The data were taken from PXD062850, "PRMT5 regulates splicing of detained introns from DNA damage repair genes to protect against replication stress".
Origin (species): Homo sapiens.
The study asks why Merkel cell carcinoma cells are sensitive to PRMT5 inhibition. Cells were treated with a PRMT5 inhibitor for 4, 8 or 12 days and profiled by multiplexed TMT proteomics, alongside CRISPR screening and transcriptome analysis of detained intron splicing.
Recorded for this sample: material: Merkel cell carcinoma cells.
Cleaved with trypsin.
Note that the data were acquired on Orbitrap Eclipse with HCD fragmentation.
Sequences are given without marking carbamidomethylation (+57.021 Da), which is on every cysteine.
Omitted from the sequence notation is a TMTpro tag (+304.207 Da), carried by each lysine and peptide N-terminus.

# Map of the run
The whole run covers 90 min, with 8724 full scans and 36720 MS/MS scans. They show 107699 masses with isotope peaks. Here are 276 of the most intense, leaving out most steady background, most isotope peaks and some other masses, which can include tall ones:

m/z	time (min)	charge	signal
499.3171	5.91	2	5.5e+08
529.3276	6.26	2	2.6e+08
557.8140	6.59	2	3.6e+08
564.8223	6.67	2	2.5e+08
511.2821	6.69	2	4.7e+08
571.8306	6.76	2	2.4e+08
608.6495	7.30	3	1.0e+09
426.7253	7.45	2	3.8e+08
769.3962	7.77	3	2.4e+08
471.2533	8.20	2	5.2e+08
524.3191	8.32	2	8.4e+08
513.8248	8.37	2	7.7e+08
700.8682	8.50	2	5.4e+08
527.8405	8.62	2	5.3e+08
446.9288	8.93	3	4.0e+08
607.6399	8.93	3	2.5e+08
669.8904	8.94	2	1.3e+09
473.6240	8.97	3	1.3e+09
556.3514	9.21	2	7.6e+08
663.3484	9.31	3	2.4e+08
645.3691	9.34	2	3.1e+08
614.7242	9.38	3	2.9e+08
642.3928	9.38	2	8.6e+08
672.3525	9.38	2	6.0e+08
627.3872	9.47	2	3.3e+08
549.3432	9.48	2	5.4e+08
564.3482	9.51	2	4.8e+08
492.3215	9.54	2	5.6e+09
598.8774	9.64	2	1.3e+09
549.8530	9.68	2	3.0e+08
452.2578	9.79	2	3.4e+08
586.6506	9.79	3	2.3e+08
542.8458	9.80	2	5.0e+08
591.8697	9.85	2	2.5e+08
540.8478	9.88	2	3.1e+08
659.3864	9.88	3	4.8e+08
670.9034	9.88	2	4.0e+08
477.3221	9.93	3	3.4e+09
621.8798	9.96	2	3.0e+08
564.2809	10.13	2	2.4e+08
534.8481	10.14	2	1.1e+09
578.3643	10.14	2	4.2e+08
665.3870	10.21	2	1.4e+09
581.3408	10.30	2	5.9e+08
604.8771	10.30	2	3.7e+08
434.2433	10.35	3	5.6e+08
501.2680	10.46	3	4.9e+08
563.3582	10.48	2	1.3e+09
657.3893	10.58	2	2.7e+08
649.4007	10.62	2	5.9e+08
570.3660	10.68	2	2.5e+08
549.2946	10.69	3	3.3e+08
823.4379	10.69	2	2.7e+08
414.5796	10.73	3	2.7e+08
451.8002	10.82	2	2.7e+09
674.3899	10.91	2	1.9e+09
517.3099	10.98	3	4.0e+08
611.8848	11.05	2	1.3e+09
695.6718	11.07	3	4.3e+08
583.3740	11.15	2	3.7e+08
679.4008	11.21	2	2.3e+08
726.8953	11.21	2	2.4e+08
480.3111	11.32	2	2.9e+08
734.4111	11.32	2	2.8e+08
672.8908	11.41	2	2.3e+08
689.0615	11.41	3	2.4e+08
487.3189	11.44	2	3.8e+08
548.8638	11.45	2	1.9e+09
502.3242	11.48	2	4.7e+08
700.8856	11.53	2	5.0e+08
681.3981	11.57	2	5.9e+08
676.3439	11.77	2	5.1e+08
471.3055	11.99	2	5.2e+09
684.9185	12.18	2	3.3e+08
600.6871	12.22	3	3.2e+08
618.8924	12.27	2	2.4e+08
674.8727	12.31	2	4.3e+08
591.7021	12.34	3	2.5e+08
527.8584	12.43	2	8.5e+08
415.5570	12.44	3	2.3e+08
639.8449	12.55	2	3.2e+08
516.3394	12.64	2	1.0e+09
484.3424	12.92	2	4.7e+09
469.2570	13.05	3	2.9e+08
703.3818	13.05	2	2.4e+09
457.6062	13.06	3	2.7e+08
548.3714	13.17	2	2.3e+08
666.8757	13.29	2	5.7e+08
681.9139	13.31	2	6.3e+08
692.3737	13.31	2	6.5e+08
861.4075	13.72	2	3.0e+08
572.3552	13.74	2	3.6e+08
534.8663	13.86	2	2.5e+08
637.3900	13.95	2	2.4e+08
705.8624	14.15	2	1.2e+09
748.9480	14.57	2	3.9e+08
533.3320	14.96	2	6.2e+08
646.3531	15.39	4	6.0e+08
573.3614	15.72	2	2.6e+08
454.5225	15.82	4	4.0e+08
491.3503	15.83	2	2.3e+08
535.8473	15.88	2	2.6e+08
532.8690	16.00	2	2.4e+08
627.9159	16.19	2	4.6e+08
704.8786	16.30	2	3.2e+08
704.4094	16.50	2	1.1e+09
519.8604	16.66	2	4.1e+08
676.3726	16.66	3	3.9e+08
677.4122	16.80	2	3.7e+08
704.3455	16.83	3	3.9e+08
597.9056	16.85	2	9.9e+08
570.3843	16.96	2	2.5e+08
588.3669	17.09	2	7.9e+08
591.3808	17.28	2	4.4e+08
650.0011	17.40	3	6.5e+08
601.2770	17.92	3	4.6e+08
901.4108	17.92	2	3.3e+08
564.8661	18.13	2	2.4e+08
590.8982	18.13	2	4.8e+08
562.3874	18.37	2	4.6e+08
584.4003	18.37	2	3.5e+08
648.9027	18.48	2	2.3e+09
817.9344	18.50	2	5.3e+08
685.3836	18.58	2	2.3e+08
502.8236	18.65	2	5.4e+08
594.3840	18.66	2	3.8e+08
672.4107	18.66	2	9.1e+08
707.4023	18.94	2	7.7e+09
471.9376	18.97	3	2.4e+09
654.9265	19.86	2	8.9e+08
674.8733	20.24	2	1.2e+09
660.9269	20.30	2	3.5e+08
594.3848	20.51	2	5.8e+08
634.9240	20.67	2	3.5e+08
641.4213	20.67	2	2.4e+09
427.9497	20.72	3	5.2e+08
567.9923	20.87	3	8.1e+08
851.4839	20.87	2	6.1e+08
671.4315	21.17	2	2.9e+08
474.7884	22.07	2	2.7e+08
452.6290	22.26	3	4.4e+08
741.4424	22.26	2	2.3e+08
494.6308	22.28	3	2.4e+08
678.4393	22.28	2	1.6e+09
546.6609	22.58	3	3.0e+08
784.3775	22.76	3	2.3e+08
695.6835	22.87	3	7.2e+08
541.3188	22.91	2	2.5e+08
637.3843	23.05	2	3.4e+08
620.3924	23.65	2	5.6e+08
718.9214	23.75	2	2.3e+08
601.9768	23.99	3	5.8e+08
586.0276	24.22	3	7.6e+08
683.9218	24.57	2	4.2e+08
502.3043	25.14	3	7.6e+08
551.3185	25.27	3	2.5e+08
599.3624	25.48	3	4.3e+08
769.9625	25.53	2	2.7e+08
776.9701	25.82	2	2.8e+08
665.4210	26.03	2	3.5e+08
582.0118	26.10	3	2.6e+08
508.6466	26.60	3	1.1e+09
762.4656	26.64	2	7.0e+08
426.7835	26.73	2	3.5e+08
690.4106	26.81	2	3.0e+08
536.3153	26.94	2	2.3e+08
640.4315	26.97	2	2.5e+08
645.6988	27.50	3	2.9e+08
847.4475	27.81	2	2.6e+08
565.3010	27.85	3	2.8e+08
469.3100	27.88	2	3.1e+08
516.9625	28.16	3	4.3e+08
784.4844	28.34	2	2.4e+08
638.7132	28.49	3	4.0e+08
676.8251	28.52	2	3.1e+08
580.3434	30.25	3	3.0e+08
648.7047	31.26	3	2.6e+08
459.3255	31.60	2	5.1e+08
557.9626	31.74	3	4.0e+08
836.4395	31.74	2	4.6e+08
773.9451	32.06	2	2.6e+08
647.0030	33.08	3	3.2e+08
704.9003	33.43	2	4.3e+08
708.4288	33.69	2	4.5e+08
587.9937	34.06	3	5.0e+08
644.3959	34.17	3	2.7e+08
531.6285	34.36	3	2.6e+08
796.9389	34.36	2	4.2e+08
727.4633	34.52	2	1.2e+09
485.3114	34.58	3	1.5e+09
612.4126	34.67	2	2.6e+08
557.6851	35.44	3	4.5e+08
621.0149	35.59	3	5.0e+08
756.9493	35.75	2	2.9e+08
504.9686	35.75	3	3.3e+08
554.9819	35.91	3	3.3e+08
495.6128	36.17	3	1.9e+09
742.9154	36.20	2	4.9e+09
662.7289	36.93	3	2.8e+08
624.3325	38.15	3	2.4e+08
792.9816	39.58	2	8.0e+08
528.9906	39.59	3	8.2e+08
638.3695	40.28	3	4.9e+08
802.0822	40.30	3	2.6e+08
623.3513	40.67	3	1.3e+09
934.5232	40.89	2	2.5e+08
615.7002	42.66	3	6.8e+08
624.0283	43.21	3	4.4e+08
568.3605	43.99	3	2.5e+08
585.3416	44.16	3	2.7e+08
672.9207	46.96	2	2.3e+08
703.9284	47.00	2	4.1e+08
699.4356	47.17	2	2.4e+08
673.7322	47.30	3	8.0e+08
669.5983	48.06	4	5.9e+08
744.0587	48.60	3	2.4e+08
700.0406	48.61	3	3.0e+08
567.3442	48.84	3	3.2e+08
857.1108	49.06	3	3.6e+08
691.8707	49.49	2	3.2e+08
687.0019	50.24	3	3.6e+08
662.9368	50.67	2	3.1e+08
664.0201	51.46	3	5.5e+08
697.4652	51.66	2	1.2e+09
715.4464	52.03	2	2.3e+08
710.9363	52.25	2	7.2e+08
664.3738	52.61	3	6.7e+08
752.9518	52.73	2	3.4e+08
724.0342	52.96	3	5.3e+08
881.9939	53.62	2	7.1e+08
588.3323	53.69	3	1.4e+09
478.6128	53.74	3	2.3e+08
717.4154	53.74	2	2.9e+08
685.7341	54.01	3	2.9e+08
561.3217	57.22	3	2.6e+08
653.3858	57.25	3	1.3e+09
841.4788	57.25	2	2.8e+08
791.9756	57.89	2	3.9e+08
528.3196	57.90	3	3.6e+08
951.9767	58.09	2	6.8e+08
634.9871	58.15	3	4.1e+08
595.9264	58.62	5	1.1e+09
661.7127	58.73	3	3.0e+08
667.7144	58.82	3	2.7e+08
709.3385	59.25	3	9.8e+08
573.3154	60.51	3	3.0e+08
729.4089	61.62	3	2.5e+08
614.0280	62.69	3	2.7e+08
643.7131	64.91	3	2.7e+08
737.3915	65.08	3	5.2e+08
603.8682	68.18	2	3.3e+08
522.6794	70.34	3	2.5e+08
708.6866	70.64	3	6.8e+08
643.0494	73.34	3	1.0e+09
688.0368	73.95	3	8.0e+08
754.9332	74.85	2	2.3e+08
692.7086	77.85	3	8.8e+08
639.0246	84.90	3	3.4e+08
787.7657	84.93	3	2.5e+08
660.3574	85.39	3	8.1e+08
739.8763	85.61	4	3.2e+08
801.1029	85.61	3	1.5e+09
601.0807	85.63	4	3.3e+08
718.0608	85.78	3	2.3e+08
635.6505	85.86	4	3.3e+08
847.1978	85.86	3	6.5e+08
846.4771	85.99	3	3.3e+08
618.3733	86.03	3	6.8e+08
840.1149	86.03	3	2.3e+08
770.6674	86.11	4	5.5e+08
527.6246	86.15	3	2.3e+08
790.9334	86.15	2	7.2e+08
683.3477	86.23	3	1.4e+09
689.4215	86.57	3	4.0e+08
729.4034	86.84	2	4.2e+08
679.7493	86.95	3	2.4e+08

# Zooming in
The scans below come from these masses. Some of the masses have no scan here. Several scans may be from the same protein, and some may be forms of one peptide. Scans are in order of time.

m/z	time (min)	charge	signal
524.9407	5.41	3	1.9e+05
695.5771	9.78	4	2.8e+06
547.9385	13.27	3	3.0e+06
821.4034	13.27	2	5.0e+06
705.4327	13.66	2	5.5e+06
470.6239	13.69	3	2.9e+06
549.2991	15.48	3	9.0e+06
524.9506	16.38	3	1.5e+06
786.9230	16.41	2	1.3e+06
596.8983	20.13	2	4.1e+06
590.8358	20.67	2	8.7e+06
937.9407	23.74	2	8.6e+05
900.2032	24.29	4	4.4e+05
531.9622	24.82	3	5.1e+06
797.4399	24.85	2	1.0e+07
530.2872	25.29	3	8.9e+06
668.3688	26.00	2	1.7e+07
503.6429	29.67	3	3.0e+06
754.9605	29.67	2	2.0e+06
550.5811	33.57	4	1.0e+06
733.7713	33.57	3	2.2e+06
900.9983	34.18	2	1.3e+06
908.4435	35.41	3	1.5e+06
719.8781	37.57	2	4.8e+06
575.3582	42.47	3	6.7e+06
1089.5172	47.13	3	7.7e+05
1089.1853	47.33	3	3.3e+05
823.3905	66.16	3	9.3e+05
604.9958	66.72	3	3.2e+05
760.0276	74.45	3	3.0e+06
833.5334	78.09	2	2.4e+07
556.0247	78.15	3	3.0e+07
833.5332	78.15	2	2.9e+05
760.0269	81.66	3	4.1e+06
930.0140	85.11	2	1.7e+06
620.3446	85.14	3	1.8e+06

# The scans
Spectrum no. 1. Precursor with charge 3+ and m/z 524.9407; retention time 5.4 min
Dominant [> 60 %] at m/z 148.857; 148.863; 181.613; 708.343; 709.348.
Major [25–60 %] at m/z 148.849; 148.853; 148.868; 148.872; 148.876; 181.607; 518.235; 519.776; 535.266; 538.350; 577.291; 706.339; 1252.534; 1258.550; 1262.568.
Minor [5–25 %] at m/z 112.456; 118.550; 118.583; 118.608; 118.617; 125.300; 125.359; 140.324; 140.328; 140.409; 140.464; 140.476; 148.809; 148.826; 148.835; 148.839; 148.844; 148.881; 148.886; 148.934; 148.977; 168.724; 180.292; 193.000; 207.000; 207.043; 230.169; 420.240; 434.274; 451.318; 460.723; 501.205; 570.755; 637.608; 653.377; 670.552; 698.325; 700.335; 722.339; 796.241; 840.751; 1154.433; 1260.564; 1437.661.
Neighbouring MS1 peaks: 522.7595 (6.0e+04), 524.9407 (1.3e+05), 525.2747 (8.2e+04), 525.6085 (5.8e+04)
Assignment: DDGRGDDSK
Match confidence: 98%
Ion assignments: {"420.240": "b1", "451.318": "y1", "460.723": "b6²⁺", "518.235": "b7²⁺", "519.776": "y7²⁺", "535.266": "b2", "538.350": "y2", "577.291": "y8²⁺", "653.377": "y3"}

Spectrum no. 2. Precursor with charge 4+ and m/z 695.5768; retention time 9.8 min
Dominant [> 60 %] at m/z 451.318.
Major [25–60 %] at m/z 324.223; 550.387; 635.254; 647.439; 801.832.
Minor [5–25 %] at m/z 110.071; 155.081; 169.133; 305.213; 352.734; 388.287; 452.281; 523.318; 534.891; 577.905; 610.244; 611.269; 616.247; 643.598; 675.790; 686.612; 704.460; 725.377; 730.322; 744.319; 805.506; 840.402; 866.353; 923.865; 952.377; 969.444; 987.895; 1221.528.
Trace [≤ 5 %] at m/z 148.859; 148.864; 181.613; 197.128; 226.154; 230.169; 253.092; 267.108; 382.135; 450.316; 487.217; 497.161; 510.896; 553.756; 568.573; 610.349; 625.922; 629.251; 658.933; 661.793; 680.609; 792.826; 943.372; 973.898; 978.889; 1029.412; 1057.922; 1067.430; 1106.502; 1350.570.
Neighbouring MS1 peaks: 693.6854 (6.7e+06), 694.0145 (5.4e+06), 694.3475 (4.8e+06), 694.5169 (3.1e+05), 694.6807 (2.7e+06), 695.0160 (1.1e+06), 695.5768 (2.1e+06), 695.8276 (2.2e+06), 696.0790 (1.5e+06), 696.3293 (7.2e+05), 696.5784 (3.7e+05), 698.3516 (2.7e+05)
Assignment: FASDDEHDEHDEN(deam)GATGPVK
Match confidence: 98%
Ion assignments: {"110.071": "imm(H)", "155.081": "internal GP", "169.133": "internal PV-CO", "197.128": "internal PV", "253.092": "internal HD", "267.108": "internal EH", "305.213": "intact tag", "324.223": "y3²⁺", "352.734": "y4²⁺", "382.135": "internal DEH", "451.318": "y1", "452.281": "b1", "497.161": "internal DDEH", "523.318": "b2", "534.891": "b11³⁺", "550.387": "y2", "553.756": "b7²⁺", "577.905": "b12³⁺", "610.349": "b3", "611.269": "b8²⁺", "616.247": "b13³⁺", "635.254": "b14³⁺", "647.439": "y3", "658.933": "b15³⁺", "675.790": "b9²⁺", "704.460": "y4", "725.377": "b4", "744.319": "b10²⁺", "792.826": "b11-H2O²⁺", "801.832": "b11²⁺", "805.506": "y5", "840.402": "b5", "866.353": "b12²⁺", "923.865": "b13²⁺", "943.372": "b14-H2O²⁺", "952.377": "b14²⁺", "969.444": "b6", "978.889": "b15-H2O²⁺", "987.895": "b15²⁺", "1029.412": "b16-H2O²⁺", "1057.922": "b17-H2O²⁺", "1106.502": "b7", "1221.528": "b8", "1350.570": "b9"}

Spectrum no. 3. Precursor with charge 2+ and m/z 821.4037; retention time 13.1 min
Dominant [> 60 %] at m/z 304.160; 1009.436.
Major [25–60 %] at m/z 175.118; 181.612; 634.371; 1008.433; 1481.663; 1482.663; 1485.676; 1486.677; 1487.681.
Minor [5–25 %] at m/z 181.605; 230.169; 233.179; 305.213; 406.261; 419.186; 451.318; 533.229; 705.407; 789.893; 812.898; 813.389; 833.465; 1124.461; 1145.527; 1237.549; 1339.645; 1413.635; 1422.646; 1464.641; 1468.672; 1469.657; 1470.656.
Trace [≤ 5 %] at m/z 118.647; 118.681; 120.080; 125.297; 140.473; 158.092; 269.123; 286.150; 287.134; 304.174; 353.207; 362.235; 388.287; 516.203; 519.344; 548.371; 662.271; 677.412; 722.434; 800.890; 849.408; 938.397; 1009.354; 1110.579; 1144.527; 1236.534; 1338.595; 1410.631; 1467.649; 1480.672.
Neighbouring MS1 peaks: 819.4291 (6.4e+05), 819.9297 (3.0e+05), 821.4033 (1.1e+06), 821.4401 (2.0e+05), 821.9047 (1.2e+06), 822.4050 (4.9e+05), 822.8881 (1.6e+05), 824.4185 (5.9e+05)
Assignment: TLDAQFENDER
Match confidence: 99%
Ion assignments: {"120.080": "imm(F)", "158.092": "y1-NH3", "175.118": "y1", "286.150": "y2-H2O", "287.134": "y2-NH3", "304.160": "y2", "305.213": "intact tag", "406.261": "b1", "419.186": "y3", "516.203": "y4-NH3", "519.344": "b2", "533.229": "y4", "634.371": "b3", "662.271": "y5", "677.412": "a4", "705.407": "b4", "833.465": "b5", "1008.433": "y8", "1236.534": "y10"}

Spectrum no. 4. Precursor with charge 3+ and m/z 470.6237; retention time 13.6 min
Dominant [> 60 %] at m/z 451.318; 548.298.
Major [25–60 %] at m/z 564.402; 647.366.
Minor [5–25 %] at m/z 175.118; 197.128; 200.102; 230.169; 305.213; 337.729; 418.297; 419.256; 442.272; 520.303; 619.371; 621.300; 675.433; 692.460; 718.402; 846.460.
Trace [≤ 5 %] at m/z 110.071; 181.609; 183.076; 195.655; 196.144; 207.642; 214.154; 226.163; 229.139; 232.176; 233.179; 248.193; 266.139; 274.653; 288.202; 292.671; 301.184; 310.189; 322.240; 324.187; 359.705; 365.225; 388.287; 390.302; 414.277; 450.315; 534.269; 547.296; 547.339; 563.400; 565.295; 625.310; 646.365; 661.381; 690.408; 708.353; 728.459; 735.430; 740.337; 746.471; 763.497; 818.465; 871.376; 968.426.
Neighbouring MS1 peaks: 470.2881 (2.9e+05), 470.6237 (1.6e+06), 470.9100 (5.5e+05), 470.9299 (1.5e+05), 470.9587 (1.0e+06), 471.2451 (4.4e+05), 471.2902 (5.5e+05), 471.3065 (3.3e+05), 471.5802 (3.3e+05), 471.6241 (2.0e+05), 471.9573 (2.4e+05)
Assignment: NEVAQLK
Match confidence: 99%
Ion assignments: {"200.102": "internal AQ", "226.163": "y1²⁺", "305.213": "intact tag", "419.256": "b1", "451.318": "y1", "520.303": "a2", "548.298": "b2", "564.402": "y2", "619.371": "a3", "647.366": "b3", "675.433": "y3-NH3", "690.408": "a4", "692.460": "y3", "718.402": "b4", "746.471": "y4-NH3", "763.497": "y4", "818.465": "a5", "846.460": "b5"}

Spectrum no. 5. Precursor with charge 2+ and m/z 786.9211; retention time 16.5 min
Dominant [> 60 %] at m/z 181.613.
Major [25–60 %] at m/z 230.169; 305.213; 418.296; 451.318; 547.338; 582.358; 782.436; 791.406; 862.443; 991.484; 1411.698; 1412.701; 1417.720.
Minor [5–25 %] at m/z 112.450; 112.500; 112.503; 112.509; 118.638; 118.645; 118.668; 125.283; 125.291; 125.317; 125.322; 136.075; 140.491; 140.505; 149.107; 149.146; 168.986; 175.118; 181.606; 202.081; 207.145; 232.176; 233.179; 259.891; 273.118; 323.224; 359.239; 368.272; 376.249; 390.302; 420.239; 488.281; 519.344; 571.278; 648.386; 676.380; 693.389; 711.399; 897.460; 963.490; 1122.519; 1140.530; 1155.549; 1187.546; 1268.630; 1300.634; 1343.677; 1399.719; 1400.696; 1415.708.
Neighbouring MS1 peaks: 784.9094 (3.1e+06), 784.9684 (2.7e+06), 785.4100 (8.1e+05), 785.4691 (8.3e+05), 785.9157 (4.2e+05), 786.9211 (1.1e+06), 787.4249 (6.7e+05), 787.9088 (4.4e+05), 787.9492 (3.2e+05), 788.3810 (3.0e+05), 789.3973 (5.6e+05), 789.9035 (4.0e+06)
Assignment: LEEDAEMK
Match confidence: 99%
Ion assignments: {"305.213": "intact tag", "390.302": "a1", "418.296": "b1", "451.318": "y1", "519.344": "a2", "547.338": "b2", "582.358": "y2", "648.386": "a3", "676.380": "b3", "693.389": "y3-H2O", "711.399": "y3", "782.436": "y4", "791.406": "b4", "862.443": "b5", "897.460": "y5", "963.490": "a6", "991.484": "b6", "1122.519": "b7", "1155.549": "y7"}

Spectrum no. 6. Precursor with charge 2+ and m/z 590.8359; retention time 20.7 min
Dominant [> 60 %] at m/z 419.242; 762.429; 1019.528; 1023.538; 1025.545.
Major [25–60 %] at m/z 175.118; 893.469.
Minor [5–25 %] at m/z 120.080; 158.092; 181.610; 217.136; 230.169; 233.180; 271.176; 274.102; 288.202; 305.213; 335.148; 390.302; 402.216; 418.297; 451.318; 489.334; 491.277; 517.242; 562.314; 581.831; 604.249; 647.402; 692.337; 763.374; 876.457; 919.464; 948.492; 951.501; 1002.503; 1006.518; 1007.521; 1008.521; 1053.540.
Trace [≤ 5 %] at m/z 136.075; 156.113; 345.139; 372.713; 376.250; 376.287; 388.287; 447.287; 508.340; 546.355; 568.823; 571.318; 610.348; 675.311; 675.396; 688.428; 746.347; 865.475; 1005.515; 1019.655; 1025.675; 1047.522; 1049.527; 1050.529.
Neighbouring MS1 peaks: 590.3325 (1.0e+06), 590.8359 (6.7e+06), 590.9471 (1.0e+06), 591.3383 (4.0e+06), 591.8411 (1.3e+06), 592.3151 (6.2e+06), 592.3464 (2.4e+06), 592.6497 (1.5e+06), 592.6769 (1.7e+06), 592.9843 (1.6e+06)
Assignment: LATGDMLR
Match confidence: 99%
Ion assignments: {"158.092": "y1-NH3", "175.118": "y1", "271.176": "y2-NH3", "274.102": "internal TGD", "288.202": "y2", "305.213": "intact tag", "345.139": "internal ATGD", "390.302": "a1", "402.216": "y3-NH3", "418.297": "b1", "419.242": "y3", "489.334": "b2", "517.242": "y4-NH3", "581.831": "parent-H2O²⁺", "647.402": "b4", "675.311": "y6-NH3", "692.337": "y6", "746.347": "y7-NH3", "762.429": "b5", "763.374": "y7", "865.475": "a6", "893.469": "b6"}

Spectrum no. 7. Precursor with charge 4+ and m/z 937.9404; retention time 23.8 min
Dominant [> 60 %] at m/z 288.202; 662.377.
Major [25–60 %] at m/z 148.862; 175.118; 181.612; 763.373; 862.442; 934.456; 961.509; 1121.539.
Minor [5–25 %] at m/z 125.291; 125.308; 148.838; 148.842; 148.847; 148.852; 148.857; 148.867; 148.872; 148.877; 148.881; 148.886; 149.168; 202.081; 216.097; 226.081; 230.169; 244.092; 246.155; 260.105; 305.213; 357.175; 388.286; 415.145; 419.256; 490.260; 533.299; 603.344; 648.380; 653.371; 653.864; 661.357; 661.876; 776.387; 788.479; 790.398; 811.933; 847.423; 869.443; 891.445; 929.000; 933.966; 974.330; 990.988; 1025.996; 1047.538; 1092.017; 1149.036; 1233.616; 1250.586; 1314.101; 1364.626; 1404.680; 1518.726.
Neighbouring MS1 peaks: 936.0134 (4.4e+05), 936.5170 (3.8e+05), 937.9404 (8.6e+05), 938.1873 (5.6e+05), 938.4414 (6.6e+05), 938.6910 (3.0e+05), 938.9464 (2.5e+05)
Assignment: NNQETKPSDDENSDNSNECVVCLSDLR as its M+1 isotope
Match confidence: 99%
Ion assignments: {"175.118": "y1", "202.081": "internal NS", "216.097": "internal EN-CO", "226.081": "internal EN-H2O", "244.092": "internal EN", "260.105": "internal CV", "288.202": "y2", "305.213": "intact tag", "415.145": "internal PSDD", "419.256": "b1", "490.260": "y4", "533.299": "b2", "603.344": "y5", "653.371": "b6-H2O²⁺", "653.864": "b6-NH3²⁺", "661.357": "b3", "662.377": "b6²⁺", "763.373": "y6", "790.398": "b4", "811.933": "b9²⁺", "862.442": "y7", "869.443": "b10²⁺", "891.445": "b5", "933.966": "b11²⁺", "961.509": "y8", "990.988": "b12²⁺", "1025.996": "b13-NH3²⁺", "1092.017": "b14²⁺", "1121.539": "y9", "1149.036": "b15²⁺", "1250.586": "y10", "1314.101": "b18²⁺", "1364.626": "y11"}

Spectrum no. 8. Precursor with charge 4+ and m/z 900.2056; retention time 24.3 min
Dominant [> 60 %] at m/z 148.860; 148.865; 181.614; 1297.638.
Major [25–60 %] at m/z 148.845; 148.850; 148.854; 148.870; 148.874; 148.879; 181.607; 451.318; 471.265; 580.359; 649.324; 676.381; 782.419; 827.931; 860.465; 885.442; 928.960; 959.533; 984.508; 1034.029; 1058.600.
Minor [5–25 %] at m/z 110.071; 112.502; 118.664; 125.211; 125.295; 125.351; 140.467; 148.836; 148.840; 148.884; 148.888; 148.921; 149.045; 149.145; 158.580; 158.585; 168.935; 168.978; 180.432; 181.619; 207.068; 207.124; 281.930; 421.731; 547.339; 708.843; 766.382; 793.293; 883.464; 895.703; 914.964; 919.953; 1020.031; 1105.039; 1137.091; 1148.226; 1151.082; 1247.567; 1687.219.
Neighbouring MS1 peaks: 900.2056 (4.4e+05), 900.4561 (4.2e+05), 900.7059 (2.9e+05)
Assignment: IEEPSVVETTHQDSPLPHPESTTSDEK
Match confidence: 99%
Ion assignments: {"110.071": "imm(H)", "451.318": "y1", "547.339": "b2", "580.359": "y2", "649.324": "y9²⁺", "676.381": "b3", "708.843": "y10-H2O²⁺", "766.382": "y11²⁺", "782.419": "y4", "827.931": "b12²⁺", "860.465": "b5", "883.464": "y5", "885.442": "b13²⁺", "895.703": "parent-H2O⁴⁺", "914.964": "y14²⁺", "919.953": "b14-H2O²⁺", "928.960": "b14²⁺", "959.533": "b6", "984.508": "y6", "1034.029": "b16²⁺", "1058.600": "b7", "1105.039": "y17²⁺", "1151.082": "b18²⁺", "1297.638": "y9"}

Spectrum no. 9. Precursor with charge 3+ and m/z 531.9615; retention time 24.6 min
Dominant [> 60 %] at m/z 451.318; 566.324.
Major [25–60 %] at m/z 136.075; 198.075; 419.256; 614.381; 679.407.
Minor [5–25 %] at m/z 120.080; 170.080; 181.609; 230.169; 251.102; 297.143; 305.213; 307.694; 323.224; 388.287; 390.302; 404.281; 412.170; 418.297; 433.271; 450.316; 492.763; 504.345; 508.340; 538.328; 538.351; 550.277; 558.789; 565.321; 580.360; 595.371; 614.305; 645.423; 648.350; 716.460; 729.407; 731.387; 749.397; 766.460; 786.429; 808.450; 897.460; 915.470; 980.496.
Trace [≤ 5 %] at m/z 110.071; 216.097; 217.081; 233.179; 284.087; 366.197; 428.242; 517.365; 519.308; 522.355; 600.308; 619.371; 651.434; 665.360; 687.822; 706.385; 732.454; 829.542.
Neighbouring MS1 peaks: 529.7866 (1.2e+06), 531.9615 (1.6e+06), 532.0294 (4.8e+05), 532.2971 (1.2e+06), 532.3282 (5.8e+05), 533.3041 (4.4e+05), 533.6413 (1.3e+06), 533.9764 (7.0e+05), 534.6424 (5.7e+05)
Assignment: NFIEGDYK
Match confidence: 99%
Ion assignments: {"120.080": "imm(F)", "136.075": "imm(Y)", "305.213": "intact tag", "307.694": "y2²⁺", "419.256": "b1", "451.318": "y1", "538.328": "a2", "566.324": "b2", "614.381": "y2", "679.407": "b3", "729.407": "y3", "786.429": "y4", "808.450": "b4", "897.460": "y5-H2O", "915.470": "y5", "980.496": "b6"}

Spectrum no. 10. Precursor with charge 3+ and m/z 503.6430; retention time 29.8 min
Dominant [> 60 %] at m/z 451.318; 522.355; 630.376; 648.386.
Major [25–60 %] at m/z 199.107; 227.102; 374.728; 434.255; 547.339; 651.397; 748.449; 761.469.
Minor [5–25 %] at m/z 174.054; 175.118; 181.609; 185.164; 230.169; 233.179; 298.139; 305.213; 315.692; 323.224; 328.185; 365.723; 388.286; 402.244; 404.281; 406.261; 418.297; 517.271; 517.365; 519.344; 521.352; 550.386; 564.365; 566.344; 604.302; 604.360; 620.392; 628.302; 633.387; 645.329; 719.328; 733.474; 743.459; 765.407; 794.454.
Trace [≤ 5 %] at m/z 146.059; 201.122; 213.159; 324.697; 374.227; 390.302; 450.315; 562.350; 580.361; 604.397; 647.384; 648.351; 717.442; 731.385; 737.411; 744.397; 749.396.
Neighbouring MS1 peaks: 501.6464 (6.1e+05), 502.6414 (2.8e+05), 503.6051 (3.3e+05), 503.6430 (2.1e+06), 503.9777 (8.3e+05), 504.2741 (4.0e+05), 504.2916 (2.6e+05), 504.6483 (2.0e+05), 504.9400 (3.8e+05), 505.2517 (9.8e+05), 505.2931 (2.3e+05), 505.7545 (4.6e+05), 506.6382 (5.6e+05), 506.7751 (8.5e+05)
Assignment: EITLPEAK
Match confidence: 99%
Ion assignments: {"199.107": "internal PE-CO", "227.102": "internal PE", "298.139": "internal PEA", "305.213": "intact tag", "365.723": "y4-H2O²⁺", "374.728": "y4²⁺", "406.261": "a1", "434.255": "b1", "451.318": "y1", "519.344": "a2", "522.355": "y2", "547.339": "b2", "620.392": "a3", "630.376": "b3-H2O", "633.387": "y3-H2O", "648.386": "b3", "651.397": "y3", "733.474": "a4", "743.459": "b4-H2O", "748.449": "y4", "761.469": "b4"}

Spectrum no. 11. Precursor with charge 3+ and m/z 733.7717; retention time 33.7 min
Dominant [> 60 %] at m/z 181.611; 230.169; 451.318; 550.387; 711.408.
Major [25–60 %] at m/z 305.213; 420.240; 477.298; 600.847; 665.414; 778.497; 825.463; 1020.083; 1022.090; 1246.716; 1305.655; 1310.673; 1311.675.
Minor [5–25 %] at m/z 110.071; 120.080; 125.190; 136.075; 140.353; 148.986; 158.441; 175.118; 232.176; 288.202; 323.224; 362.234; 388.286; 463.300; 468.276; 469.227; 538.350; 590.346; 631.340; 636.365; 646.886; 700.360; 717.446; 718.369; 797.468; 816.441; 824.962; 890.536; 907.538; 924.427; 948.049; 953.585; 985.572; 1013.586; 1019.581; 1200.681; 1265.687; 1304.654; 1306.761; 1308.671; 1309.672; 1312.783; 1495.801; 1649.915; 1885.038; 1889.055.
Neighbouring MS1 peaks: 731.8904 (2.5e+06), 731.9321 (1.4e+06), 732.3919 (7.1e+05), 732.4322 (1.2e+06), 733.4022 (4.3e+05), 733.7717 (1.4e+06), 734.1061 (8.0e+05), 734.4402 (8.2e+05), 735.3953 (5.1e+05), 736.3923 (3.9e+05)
Assignment: DTKPELEIDVK
Match confidence: 99%
Ion assignments: {"305.213": "intact tag", "420.240": "b1", "451.318": "y1", "469.227": "internal PELE", "477.298": "b3²⁺", "550.387": "y2", "590.346": "b5²⁺", "646.886": "b6²⁺", "665.414": "y3", "711.408": "b7²⁺", "778.497": "y4", "825.463": "b9²⁺", "890.536": "y10²⁺", "907.538": "y5", "953.585": "b3", "1246.716": "y8", "1649.915": "b9"}

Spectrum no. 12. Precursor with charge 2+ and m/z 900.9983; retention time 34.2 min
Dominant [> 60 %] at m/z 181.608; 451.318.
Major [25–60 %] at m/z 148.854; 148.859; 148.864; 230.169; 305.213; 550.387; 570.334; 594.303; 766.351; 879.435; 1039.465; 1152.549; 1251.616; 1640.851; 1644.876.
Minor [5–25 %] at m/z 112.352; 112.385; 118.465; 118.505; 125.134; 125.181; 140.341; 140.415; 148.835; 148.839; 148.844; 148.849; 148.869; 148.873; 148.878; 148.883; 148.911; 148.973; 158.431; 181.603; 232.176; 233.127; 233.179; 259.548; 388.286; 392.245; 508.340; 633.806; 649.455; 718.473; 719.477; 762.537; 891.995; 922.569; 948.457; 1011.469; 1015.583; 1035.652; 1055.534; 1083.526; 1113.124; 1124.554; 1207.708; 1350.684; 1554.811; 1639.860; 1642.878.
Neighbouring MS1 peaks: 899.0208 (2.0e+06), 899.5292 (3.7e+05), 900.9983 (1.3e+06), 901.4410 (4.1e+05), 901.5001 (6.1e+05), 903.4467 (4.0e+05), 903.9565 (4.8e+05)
Assignment: SSDGDLCLVVK
Match confidence: 99%
Ion assignments: {"305.213": "intact tag", "392.245": "b1", "451.318": "y1", "550.387": "y2", "594.303": "b3", "649.455": "y3", "762.537": "y4", "766.351": "b5", "879.435": "b6", "891.995": "parent-H2O²⁺", "922.569": "y5", "1011.469": "a7", "1035.652": "y6", "1039.465": "b7", "1124.554": "a8", "1152.549": "b8", "1207.708": "y8", "1251.616": "b9", "1350.684": "b10"}

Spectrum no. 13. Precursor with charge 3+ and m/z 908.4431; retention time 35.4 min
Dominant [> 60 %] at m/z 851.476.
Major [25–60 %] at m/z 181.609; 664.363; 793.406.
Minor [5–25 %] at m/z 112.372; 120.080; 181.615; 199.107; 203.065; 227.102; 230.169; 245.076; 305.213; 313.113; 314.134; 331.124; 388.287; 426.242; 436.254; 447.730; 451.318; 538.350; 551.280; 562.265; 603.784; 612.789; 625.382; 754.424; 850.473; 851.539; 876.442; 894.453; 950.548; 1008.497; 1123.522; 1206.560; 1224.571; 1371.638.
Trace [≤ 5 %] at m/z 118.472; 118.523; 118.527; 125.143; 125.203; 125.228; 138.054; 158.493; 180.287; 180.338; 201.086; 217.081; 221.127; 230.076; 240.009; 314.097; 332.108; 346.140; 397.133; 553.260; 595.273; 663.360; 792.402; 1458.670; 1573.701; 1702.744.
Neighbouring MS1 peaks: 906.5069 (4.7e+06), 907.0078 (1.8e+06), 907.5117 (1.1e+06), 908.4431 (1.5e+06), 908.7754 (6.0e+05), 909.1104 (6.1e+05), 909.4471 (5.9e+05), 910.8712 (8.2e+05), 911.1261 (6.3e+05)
Assignment: MDIETNDTFSDEAVPESSK
Match confidence: 99%
Ion assignments: {"120.080": "imm(F)", "199.107": "internal PE-CO", "201.086": "internal EA", "203.065": "internal SD", "217.081": "internal DT", "227.102": "internal PE", "230.076": "internal ND", "245.076": "internal DE", "305.213": "intact tag", "313.113": "internal TND-H2O", "314.097": "internal SDE-H2O", "314.134": "internal PES", "331.124": "internal TND", "332.108": "internal SDE", "426.242": "y5²⁺", "436.254": "b1", "451.318": "y1", "538.350": "y2", "551.280": "b2", "625.382": "y3", "664.363": "b3", "754.424": "y4", "793.406": "b4", "851.476": "y5", "876.442": "b5-H2O", "894.453": "b5", "950.548": "y6", "1008.497": "b6", "1123.522": "b7", "1206.560": "b8-H2O", "1224.571": "b8", "1371.638": "b9", "1458.670": "b10", "1573.701": "b11", "1702.744": "b12"}

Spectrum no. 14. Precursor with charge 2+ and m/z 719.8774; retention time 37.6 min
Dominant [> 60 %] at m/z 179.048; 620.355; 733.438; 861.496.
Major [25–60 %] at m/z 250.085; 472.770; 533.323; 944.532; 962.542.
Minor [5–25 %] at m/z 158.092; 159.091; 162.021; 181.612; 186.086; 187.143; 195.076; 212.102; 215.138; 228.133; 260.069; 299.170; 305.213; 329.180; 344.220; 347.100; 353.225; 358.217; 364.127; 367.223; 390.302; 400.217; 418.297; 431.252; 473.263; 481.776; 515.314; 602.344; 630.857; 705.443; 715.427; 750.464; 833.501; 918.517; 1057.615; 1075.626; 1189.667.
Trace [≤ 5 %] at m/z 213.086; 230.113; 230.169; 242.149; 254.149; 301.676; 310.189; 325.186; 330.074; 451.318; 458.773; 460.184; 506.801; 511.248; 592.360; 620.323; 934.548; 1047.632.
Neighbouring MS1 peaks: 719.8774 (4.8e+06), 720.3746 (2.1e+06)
Assignment: LDSLQTLNAC
Match confidence: 99%
Ion assignments: {"158.092": "internal NA-CO", "179.048": "y1", "186.086": "internal NA", "187.143": "internal TL-CO", "212.102": "internal QT-H2O", "215.138": "internal TL", "228.133": "internal LN", "230.113": "internal QT", "242.149": "internal LQ", "250.085": "y2", "299.170": "internal LNA", "305.213": "intact tag", "329.180": "internal SLQ", "347.100": "y3-NH3", "364.127": "y3", "390.302": "a1", "400.217": "internal TLNA", "418.297": "b1", "460.184": "y4-NH3", "515.314": "b2-H2O", "533.323": "b2", "592.360": "a3", "602.344": "b3-H2O", "620.355": "b3", "705.443": "a4", "715.427": "b4-H2O", "733.438": "b4", "833.501": "a5", "861.496": "b5", "934.548": "a6", "944.532": "b6-H2O", "962.542": "b6", "1047.632": "a7", "1057.615": "b7-H2O", "1075.626": "b7", "1189.667": "b8"}

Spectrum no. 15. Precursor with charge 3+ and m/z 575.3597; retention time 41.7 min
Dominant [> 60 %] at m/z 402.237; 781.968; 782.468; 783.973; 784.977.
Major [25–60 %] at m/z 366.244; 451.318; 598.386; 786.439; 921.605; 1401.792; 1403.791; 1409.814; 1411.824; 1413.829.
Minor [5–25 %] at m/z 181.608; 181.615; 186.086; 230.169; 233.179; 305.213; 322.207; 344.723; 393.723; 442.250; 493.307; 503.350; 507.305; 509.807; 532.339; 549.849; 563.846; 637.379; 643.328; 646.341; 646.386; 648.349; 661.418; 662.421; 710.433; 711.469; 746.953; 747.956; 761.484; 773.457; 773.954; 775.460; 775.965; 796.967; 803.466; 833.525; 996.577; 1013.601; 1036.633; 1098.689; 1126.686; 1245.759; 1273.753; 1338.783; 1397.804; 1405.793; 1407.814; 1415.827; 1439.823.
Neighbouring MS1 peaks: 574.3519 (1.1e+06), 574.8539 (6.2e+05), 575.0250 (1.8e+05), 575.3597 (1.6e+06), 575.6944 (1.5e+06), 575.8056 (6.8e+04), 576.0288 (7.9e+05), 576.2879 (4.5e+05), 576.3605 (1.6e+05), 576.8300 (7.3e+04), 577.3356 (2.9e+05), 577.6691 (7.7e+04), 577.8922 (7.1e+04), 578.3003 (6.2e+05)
Assignment: GGLRDPLIFK
Match confidence: 99%
Ion assignments: {"305.213": "intact tag", "344.723": "b4²⁺", "393.723": "b5-NH3²⁺", "402.237": "b5²⁺", "442.250": "b6-NH3²⁺", "451.318": "y1", "507.305": "b7²⁺", "532.339": "b3", "563.846": "b8²⁺", "598.386": "y2", "637.379": "b9²⁺", "711.469": "y3", "786.439": "b5-NH3", "803.466": "b5", "921.605": "y5", "996.577": "b7-NH3", "1013.601": "b7", "1036.633": "y6", "1098.689": "a8", "1126.686": "b8", "1245.759": "a9", "1273.753": "b9"}

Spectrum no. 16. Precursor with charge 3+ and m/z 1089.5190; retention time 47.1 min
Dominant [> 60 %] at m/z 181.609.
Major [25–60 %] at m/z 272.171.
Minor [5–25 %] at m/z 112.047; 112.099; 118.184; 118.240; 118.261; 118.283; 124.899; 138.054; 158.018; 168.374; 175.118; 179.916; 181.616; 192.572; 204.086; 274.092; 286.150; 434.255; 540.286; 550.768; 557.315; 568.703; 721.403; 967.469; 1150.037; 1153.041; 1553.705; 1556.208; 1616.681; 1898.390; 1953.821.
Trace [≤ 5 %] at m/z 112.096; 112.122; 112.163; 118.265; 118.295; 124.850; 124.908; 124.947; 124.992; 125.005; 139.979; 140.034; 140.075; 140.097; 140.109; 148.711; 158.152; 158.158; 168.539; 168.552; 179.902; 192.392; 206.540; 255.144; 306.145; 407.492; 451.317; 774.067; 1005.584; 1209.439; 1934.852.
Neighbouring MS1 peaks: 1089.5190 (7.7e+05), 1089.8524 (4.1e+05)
Assignment: ESLSMDLELNGLESGNGDEEAVDREPR as its M+1 isotope
Match confidence: 90%
Ion assignments: {"175.118": "y1", "255.144": "y2-NH3", "272.171": "y2", "434.255": "b1", "540.286": "y4-NH3", "550.768": "y9²⁺", "557.315": "y4", "721.403": "b4", "967.469": "b6", "1150.037": "y21²⁺"}

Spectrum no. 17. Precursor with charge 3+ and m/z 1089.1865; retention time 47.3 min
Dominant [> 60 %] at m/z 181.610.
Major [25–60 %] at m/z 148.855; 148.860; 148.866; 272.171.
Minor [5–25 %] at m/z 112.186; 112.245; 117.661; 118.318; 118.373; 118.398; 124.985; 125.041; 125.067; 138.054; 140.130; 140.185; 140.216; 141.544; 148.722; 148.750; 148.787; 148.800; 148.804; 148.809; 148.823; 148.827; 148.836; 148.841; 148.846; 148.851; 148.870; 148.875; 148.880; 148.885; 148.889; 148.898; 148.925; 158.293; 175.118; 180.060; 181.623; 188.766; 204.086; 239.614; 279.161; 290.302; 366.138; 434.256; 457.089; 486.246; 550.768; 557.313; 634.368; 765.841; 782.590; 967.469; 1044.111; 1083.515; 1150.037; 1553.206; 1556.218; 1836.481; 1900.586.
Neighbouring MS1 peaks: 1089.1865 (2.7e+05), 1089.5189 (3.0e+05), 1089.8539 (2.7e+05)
Assignment: ESLSMDLELNGLESGNGDEEAVDREPR
Match confidence: 90%
Ion assignments: {"175.118": "y1", "272.171": "y2", "279.161": "y4²⁺", "434.256": "b1", "486.246": "y8²⁺", "550.768": "y9²⁺", "557.313": "y4", "634.368": "b3", "765.841": "y14²⁺", "967.469": "b6", "1083.515": "parent-NH3³⁺", "1150.037": "y21²⁺"}

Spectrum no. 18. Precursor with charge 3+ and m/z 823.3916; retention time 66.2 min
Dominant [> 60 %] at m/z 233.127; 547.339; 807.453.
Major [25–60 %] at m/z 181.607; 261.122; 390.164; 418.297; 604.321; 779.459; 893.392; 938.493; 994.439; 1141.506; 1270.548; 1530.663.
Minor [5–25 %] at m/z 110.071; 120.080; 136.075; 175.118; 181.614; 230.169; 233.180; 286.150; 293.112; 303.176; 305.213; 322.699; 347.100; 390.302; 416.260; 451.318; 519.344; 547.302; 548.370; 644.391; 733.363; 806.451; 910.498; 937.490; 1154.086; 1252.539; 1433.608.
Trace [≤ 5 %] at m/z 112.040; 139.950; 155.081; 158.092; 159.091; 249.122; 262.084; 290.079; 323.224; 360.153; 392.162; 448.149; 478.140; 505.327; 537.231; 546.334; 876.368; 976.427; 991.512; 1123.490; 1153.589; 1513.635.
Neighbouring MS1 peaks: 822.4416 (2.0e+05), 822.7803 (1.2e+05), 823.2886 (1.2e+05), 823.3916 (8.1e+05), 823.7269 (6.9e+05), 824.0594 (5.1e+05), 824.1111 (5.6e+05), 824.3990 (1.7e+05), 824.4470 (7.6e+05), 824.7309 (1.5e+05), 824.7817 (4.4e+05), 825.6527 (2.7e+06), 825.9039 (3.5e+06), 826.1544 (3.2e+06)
Assignment: IEPYMPYEFTCEGMLQR
Match confidence: 99%
Ion assignments: {"120.080": "imm(F)", "136.075": "imm(Y)", "158.092": "y1-NH3", "175.118": "y1", "233.127": "internal PY-CO", "249.122": "internal FT", "261.122": "internal PY", "262.084": "internal TC", "286.150": "y2-NH3", "290.079": "internal CE", "293.112": "internal YE", "303.176": "y2", "305.213": "intact tag", "347.100": "internal CEG", "390.164": "internal EPY", "390.302": "a1", "392.162": "internal PYM", "416.260": "y3", "418.297": "b1", "448.149": "internal TCEG", "478.140": "internal CEGM", "519.344": "a2", "537.231": "internal PYEF", "547.302": "y4", "547.339": "b2", "604.321": "y5", "644.391": "b3", "733.363": "y6", "779.459": "a4", "807.453": "b4", "876.368": "y7-NH3", "893.392": "y7", "910.498": "a5", "938.493": "b5", "976.427": "y8-H2O", "994.439": "y8", "1123.490": "y9-H2O", "1141.506": "y9", "1252.539": "y10-H2O", "1270.548": "y10", "1433.608": "y11", "1513.635": "y12-NH3", "1530.663": "y12"}

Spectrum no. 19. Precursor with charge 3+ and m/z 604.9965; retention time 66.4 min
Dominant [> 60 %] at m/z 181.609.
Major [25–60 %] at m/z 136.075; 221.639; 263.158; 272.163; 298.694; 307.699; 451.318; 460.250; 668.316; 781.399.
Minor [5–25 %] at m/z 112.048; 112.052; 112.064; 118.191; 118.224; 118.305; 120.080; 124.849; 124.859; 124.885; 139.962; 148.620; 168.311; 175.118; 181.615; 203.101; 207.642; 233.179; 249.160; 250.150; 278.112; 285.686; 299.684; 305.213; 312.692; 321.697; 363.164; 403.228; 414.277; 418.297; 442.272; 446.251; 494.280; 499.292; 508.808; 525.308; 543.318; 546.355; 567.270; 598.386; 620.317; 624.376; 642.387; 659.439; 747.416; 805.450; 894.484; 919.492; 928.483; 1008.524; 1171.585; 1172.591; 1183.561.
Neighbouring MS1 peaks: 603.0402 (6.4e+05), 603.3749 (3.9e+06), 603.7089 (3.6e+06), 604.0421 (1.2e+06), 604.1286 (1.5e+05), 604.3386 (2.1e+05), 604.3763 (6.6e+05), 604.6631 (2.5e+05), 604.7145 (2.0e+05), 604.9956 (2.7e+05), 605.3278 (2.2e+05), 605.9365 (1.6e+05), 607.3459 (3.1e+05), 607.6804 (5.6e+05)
Assignment: HTVYNIITNFMR
Match confidence: 99%
Ion assignments: {"120.080": "imm(F)", "136.075": "imm(Y)", "175.118": "y1", "221.639": "b1²⁺", "263.158": "b2-H2O²⁺", "272.163": "b2²⁺", "278.112": "internal YN", "305.213": "intact tag", "312.692": "b3-H2O²⁺", "321.697": "b3²⁺", "363.164": "internal TNF", "403.228": "b4²⁺", "414.277": "a1", "442.272": "b1", "460.250": "b5²⁺", "525.308": "b2-H2O", "543.318": "b2", "567.270": "y4", "624.376": "b3-H2O", "642.387": "b3", "668.316": "y5", "781.399": "y6", "805.450": "b4", "894.484": "y7", "919.492": "b5", "1008.524": "y8", "1171.585": "y9", "1172.591": "y9 M+1"}

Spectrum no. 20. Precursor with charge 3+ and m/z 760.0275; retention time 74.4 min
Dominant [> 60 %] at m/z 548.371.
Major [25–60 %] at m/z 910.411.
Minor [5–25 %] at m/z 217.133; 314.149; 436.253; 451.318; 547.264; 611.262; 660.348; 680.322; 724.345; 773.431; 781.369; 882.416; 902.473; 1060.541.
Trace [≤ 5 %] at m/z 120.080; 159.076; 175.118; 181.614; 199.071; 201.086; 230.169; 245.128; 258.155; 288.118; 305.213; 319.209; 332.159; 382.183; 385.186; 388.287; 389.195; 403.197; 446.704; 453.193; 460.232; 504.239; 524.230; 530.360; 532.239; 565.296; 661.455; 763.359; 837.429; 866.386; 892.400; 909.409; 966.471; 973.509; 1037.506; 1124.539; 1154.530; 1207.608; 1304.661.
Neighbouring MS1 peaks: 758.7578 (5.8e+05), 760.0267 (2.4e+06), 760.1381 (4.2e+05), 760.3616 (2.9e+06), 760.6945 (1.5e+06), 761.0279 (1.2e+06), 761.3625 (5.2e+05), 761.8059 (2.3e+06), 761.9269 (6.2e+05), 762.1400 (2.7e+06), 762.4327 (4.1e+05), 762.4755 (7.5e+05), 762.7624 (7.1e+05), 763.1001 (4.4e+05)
Assignment: MEDTEPFSAELLSAMM(ox)R
Match confidence: 55%
Lower-ranked matches: MEDTEPFSAELLSAM(ox)MR [45%]
The fragments leave the site open.
Ion assignments under the best match: {"120.080": "imm(F)", "175.118": "y1", "258.155": "y2-CH4SO", "288.118": "internal SAE", "305.213": "intact tag", "314.149": "internal PFS-H2O", "332.159": "internal PFS", "389.195": "y3-CH4SO", "403.197": "internal PFSA", "436.253": "b1", "453.193": "y3", "460.232": "y4-CH4SO", "524.230": "y4", "532.239": "internal PFSAE", "547.264": "y5-CH4SO", "565.296": "b2", "611.262": "y5", "660.348": "y6-CH4SO", "680.322": "b3", "724.345": "y6", "763.359": "b4-H2O", "773.431": "y7-CH4SO", "781.369": "b4", "837.429": "y7", "882.416": "a5", "892.400": "b5-H2O", "902.473": "y8-CH4SO", "910.411": "b5", "966.471": "y8", "973.509": "y9-CH4SO", "1037.506": "y9", "1060.541": "y10-CH4SO", "1124.539": "y10", "1154.530": "b7", "1207.608": "y11-CH4SO", "1304.661": "y12-CH4SO"}

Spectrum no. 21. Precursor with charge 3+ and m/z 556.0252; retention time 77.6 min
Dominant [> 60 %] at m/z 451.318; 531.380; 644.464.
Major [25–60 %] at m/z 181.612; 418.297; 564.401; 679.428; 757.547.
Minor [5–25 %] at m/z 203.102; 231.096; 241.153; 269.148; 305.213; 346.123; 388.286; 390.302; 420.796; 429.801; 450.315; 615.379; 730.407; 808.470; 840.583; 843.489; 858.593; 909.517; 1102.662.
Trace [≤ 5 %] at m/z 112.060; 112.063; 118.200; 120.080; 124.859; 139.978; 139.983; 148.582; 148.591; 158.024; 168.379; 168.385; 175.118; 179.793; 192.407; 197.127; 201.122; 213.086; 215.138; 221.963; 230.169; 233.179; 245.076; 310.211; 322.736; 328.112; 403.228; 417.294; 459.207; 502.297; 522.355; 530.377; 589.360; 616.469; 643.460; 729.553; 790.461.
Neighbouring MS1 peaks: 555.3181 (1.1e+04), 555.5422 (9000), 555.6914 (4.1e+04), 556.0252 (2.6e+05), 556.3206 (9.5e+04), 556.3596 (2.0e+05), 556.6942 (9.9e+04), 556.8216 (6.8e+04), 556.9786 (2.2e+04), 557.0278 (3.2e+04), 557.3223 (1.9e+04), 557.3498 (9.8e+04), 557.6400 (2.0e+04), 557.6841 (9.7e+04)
Assignment: ILLITEDLK
Match confidence: 99%
Ion assignments: {"197.127": "internal IT-H2O", "203.102": "internal TE-CO", "213.086": "internal TE-H2O", "215.138": "internal IT", "231.096": "internal TE", "245.076": "internal ED", "305.213": "intact tag", "328.112": "internal TED-H2O", "346.123": "internal TED", "390.302": "a1", "418.297": "b1", "451.318": "y1", "459.207": "internal ITED", "531.380": "b2", "564.401": "y2", "616.469": "a3", "644.464": "b3", "679.428": "y3", "729.553": "a4", "757.547": "b4", "790.461": "y4-H2O", "808.470": "y4", "840.583": "b5-H2O", "858.593": "b5", "909.517": "y5", "1102.662": "b7"}

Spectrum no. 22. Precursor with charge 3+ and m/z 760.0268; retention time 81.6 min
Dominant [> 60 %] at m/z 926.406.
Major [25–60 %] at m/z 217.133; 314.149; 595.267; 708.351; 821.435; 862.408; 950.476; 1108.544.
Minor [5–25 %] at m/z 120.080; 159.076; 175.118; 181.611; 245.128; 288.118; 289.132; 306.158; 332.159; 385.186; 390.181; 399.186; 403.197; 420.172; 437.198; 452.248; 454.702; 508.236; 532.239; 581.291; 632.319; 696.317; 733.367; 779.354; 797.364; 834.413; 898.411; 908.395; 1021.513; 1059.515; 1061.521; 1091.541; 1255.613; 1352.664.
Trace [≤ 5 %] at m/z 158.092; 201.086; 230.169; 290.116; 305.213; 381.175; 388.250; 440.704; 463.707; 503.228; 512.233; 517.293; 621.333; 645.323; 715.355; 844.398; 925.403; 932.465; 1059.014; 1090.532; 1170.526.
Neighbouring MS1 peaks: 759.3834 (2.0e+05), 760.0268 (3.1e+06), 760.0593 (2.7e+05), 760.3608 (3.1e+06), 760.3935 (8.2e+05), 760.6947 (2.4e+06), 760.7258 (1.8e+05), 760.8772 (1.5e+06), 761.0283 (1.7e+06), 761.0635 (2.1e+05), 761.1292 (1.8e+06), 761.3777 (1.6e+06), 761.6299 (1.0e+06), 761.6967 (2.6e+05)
Assignment: M(ox)EDTEPFSAELLSAMMR
Match confidence: 99%
Ion assignments: {"120.080": "imm(F)", "158.092": "y1-NH3", "159.076": "internal SA", "175.118": "y1", "201.086": "internal AE", "217.133": "internal PF-CO", "245.128": "internal PF", "288.118": "internal SAE", "289.132": "y2-NH3", "290.116": "internal SAM", "305.213": "intact tag", "306.158": "y2", "314.149": "internal PFS-H2O", "332.159": "internal PFS", "403.197": "internal PFSA", "420.172": "y3-NH3", "437.198": "y3", "452.248": "b1", "508.236": "y4", "517.293": "b2-CH4SO", "532.239": "internal PFSAE", "581.291": "b2", "595.267": "y5", "632.319": "b3-CH4SO", "645.323": "internal PFSAEL", "696.317": "b3", "708.351": "y6", "733.367": "b4-CH4SO", "779.354": "b4-H2O", "797.364": "b4", "821.435": "y7", "862.408": "b5-CH4SO", "898.411": "a5", "908.395": "b5-H2O", "926.406": "b5", "932.465": "y8-H2O", "950.476": "y8", "1021.513": "y9", "1090.532": "y10-H2O", "1108.544": "y10", "1170.526": "b7", "1255.613": "y11", "1352.664": "y12"}

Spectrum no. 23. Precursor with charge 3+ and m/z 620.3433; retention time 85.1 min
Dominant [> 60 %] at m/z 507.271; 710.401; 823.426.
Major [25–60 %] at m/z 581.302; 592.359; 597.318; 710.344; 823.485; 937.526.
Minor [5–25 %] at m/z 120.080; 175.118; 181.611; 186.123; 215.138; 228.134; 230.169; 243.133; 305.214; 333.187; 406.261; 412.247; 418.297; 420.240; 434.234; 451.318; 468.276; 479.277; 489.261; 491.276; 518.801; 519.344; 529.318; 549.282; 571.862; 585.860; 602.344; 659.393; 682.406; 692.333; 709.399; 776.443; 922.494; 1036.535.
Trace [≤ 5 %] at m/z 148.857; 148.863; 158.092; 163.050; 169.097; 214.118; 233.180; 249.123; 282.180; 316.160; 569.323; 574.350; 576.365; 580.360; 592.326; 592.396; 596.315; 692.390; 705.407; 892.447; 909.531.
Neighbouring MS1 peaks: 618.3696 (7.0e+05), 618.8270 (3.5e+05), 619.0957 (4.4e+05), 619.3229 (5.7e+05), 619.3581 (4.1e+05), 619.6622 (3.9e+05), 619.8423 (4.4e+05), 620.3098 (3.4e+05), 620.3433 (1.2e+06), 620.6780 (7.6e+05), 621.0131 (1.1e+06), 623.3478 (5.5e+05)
Assignment: YELLNVLEFTSAR
Match confidence: 99%
Ion assignments: {"120.080": "imm(F)", "158.092": "y1-NH3", "175.118": "y1", "186.123": "internal NV-CO", "214.118": "internal NV", "215.138": "internal EL-CO", "228.134": "internal LN", "243.133": "internal EL", "249.123": "internal FT", "305.214": "intact tag", "316.160": "y3-NH3", "333.187": "y3", "434.234": "y4", "468.276": "b1", "569.323": "a2", "581.302": "y5", "597.318": "b2", "682.406": "a3", "692.333": "y6-H2O", "692.390": "b3-H2O", "710.344": "y6", "710.401": "b3", "823.426": "y7", "823.485": "b4", "909.531": "a5", "922.494": "y8", "937.526": "b5", "1036.535": "y9"}

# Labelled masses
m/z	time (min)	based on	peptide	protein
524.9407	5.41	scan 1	DDGRGDDSK	GPATCH8
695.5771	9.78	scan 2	FASDDEHDEHDEN(deam)GATGPVK	SSB
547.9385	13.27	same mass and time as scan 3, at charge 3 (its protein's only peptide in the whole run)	TLDAQFENDER	TERF1 (rests on one peptide)
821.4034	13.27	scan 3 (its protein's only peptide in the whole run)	TLDAQFENDER	TERF1 (rests on one peptide)
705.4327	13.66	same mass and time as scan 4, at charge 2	NEVAQLK	ATF2 (or a close relative)
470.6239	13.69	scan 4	NEVAQLK	ATF2 (or a close relative)
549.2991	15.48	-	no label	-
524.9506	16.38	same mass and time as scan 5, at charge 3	LEEDAEMK	SSB
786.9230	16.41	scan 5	LEEDAEMK	SSB
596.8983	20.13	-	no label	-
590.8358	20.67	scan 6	LATGDMLR	AK2
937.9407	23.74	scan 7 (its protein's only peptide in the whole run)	NNQETKPSDDENSDNSNECVVCLSDLR as its M+1 isotope	MGRN1 (rests on one peptide)
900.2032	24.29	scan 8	IEEPSVVETTHQDSPLPHPESTTSDEK	ATF2
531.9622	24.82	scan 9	NFIEGDYK	SH3GLB1
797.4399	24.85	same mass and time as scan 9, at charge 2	NFIEGDYK	SH3GLB1
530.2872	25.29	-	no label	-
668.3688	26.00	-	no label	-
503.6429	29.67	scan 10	EITLPEAK	TENT2
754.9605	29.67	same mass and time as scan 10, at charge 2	EITLPEAK	TENT2
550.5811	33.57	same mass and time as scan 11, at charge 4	DTKPELEIDVK	NBN
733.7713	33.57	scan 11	DTKPELEIDVK	NBN
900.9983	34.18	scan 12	SSDGDLCLVVK	TENT2
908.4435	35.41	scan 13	MDIETNDTFSDEAVPESSK	NBN
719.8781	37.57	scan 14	LDSLQTLNAC	MMS19
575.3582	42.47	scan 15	GGLRDPLIFK	KDM2A
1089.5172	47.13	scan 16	ESLSMDLELNGLESGNGDEEAVDREPR as its M+1 isotope	KDM2A
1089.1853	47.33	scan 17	ESLSMDLELNGLESGNGDEEAVDREPR	KDM2A
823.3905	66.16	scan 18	IEPYMPYEFTCEGMLQR	MGAT5
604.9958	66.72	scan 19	HTVYNIITNFMR	MMS19
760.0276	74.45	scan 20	MEDTEPFSAELLSAMM(ox)R (site uncertain)	GNAO1
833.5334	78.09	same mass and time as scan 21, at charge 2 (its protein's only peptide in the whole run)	ILLITEDLK	PPID (rests on one peptide)
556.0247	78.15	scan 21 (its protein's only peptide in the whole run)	ILLITEDLK	PPID (rests on one peptide)
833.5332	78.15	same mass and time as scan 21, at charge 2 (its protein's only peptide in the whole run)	ILLITEDLK	PPID (rests on one peptide)
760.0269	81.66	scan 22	M(ox)EDTEPFSAELLSAMMR	GNAO1
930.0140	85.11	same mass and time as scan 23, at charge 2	YELLNVLEFTSAR	ATP8A1
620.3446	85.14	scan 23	YELLNVLEFTSAR	ATP8A1

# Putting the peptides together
- Scans 2 and 5: 2 peptides of Lupus La protein (SSB, P05455). These scans cover residues 217-224 and 364-383 of its 408 residues.
- Scans 4 and 8: 2 peptides of Cyclic AMP-dependent transcription factor ATF-2 (ATF2, P15336). These scans cover residues 123-149 and 403-409 of its 505 residues. 1 of the peptides could also come from a close relative.
- Scans 10 and 12: 2 peptides of Poly(A) RNA polymerase GLD2 (TENT2, Q6PIY7). These scans cover residues 146-153 and 211-221 of its 484 residues.
- Scans 11 and 13: 2 peptides of Nibrin (NBN, O60934). These scans cover residues 569-579 and 595-613 of its 754 residues.
- Scans 14 and 19: 2 peptides of MMS19 nucleotide excision repair protein homolog (MMS19, Q96T76). These scans cover residues 149-160 and 276-285 of its 1030 residues.
- Scans 15, 16 and 17: 2 peptides of Lysine-specific demethylase 2A (KDM2A, Q9Y2K7). These scans cover residues 70-79 and 357-383 of its 1162 residues.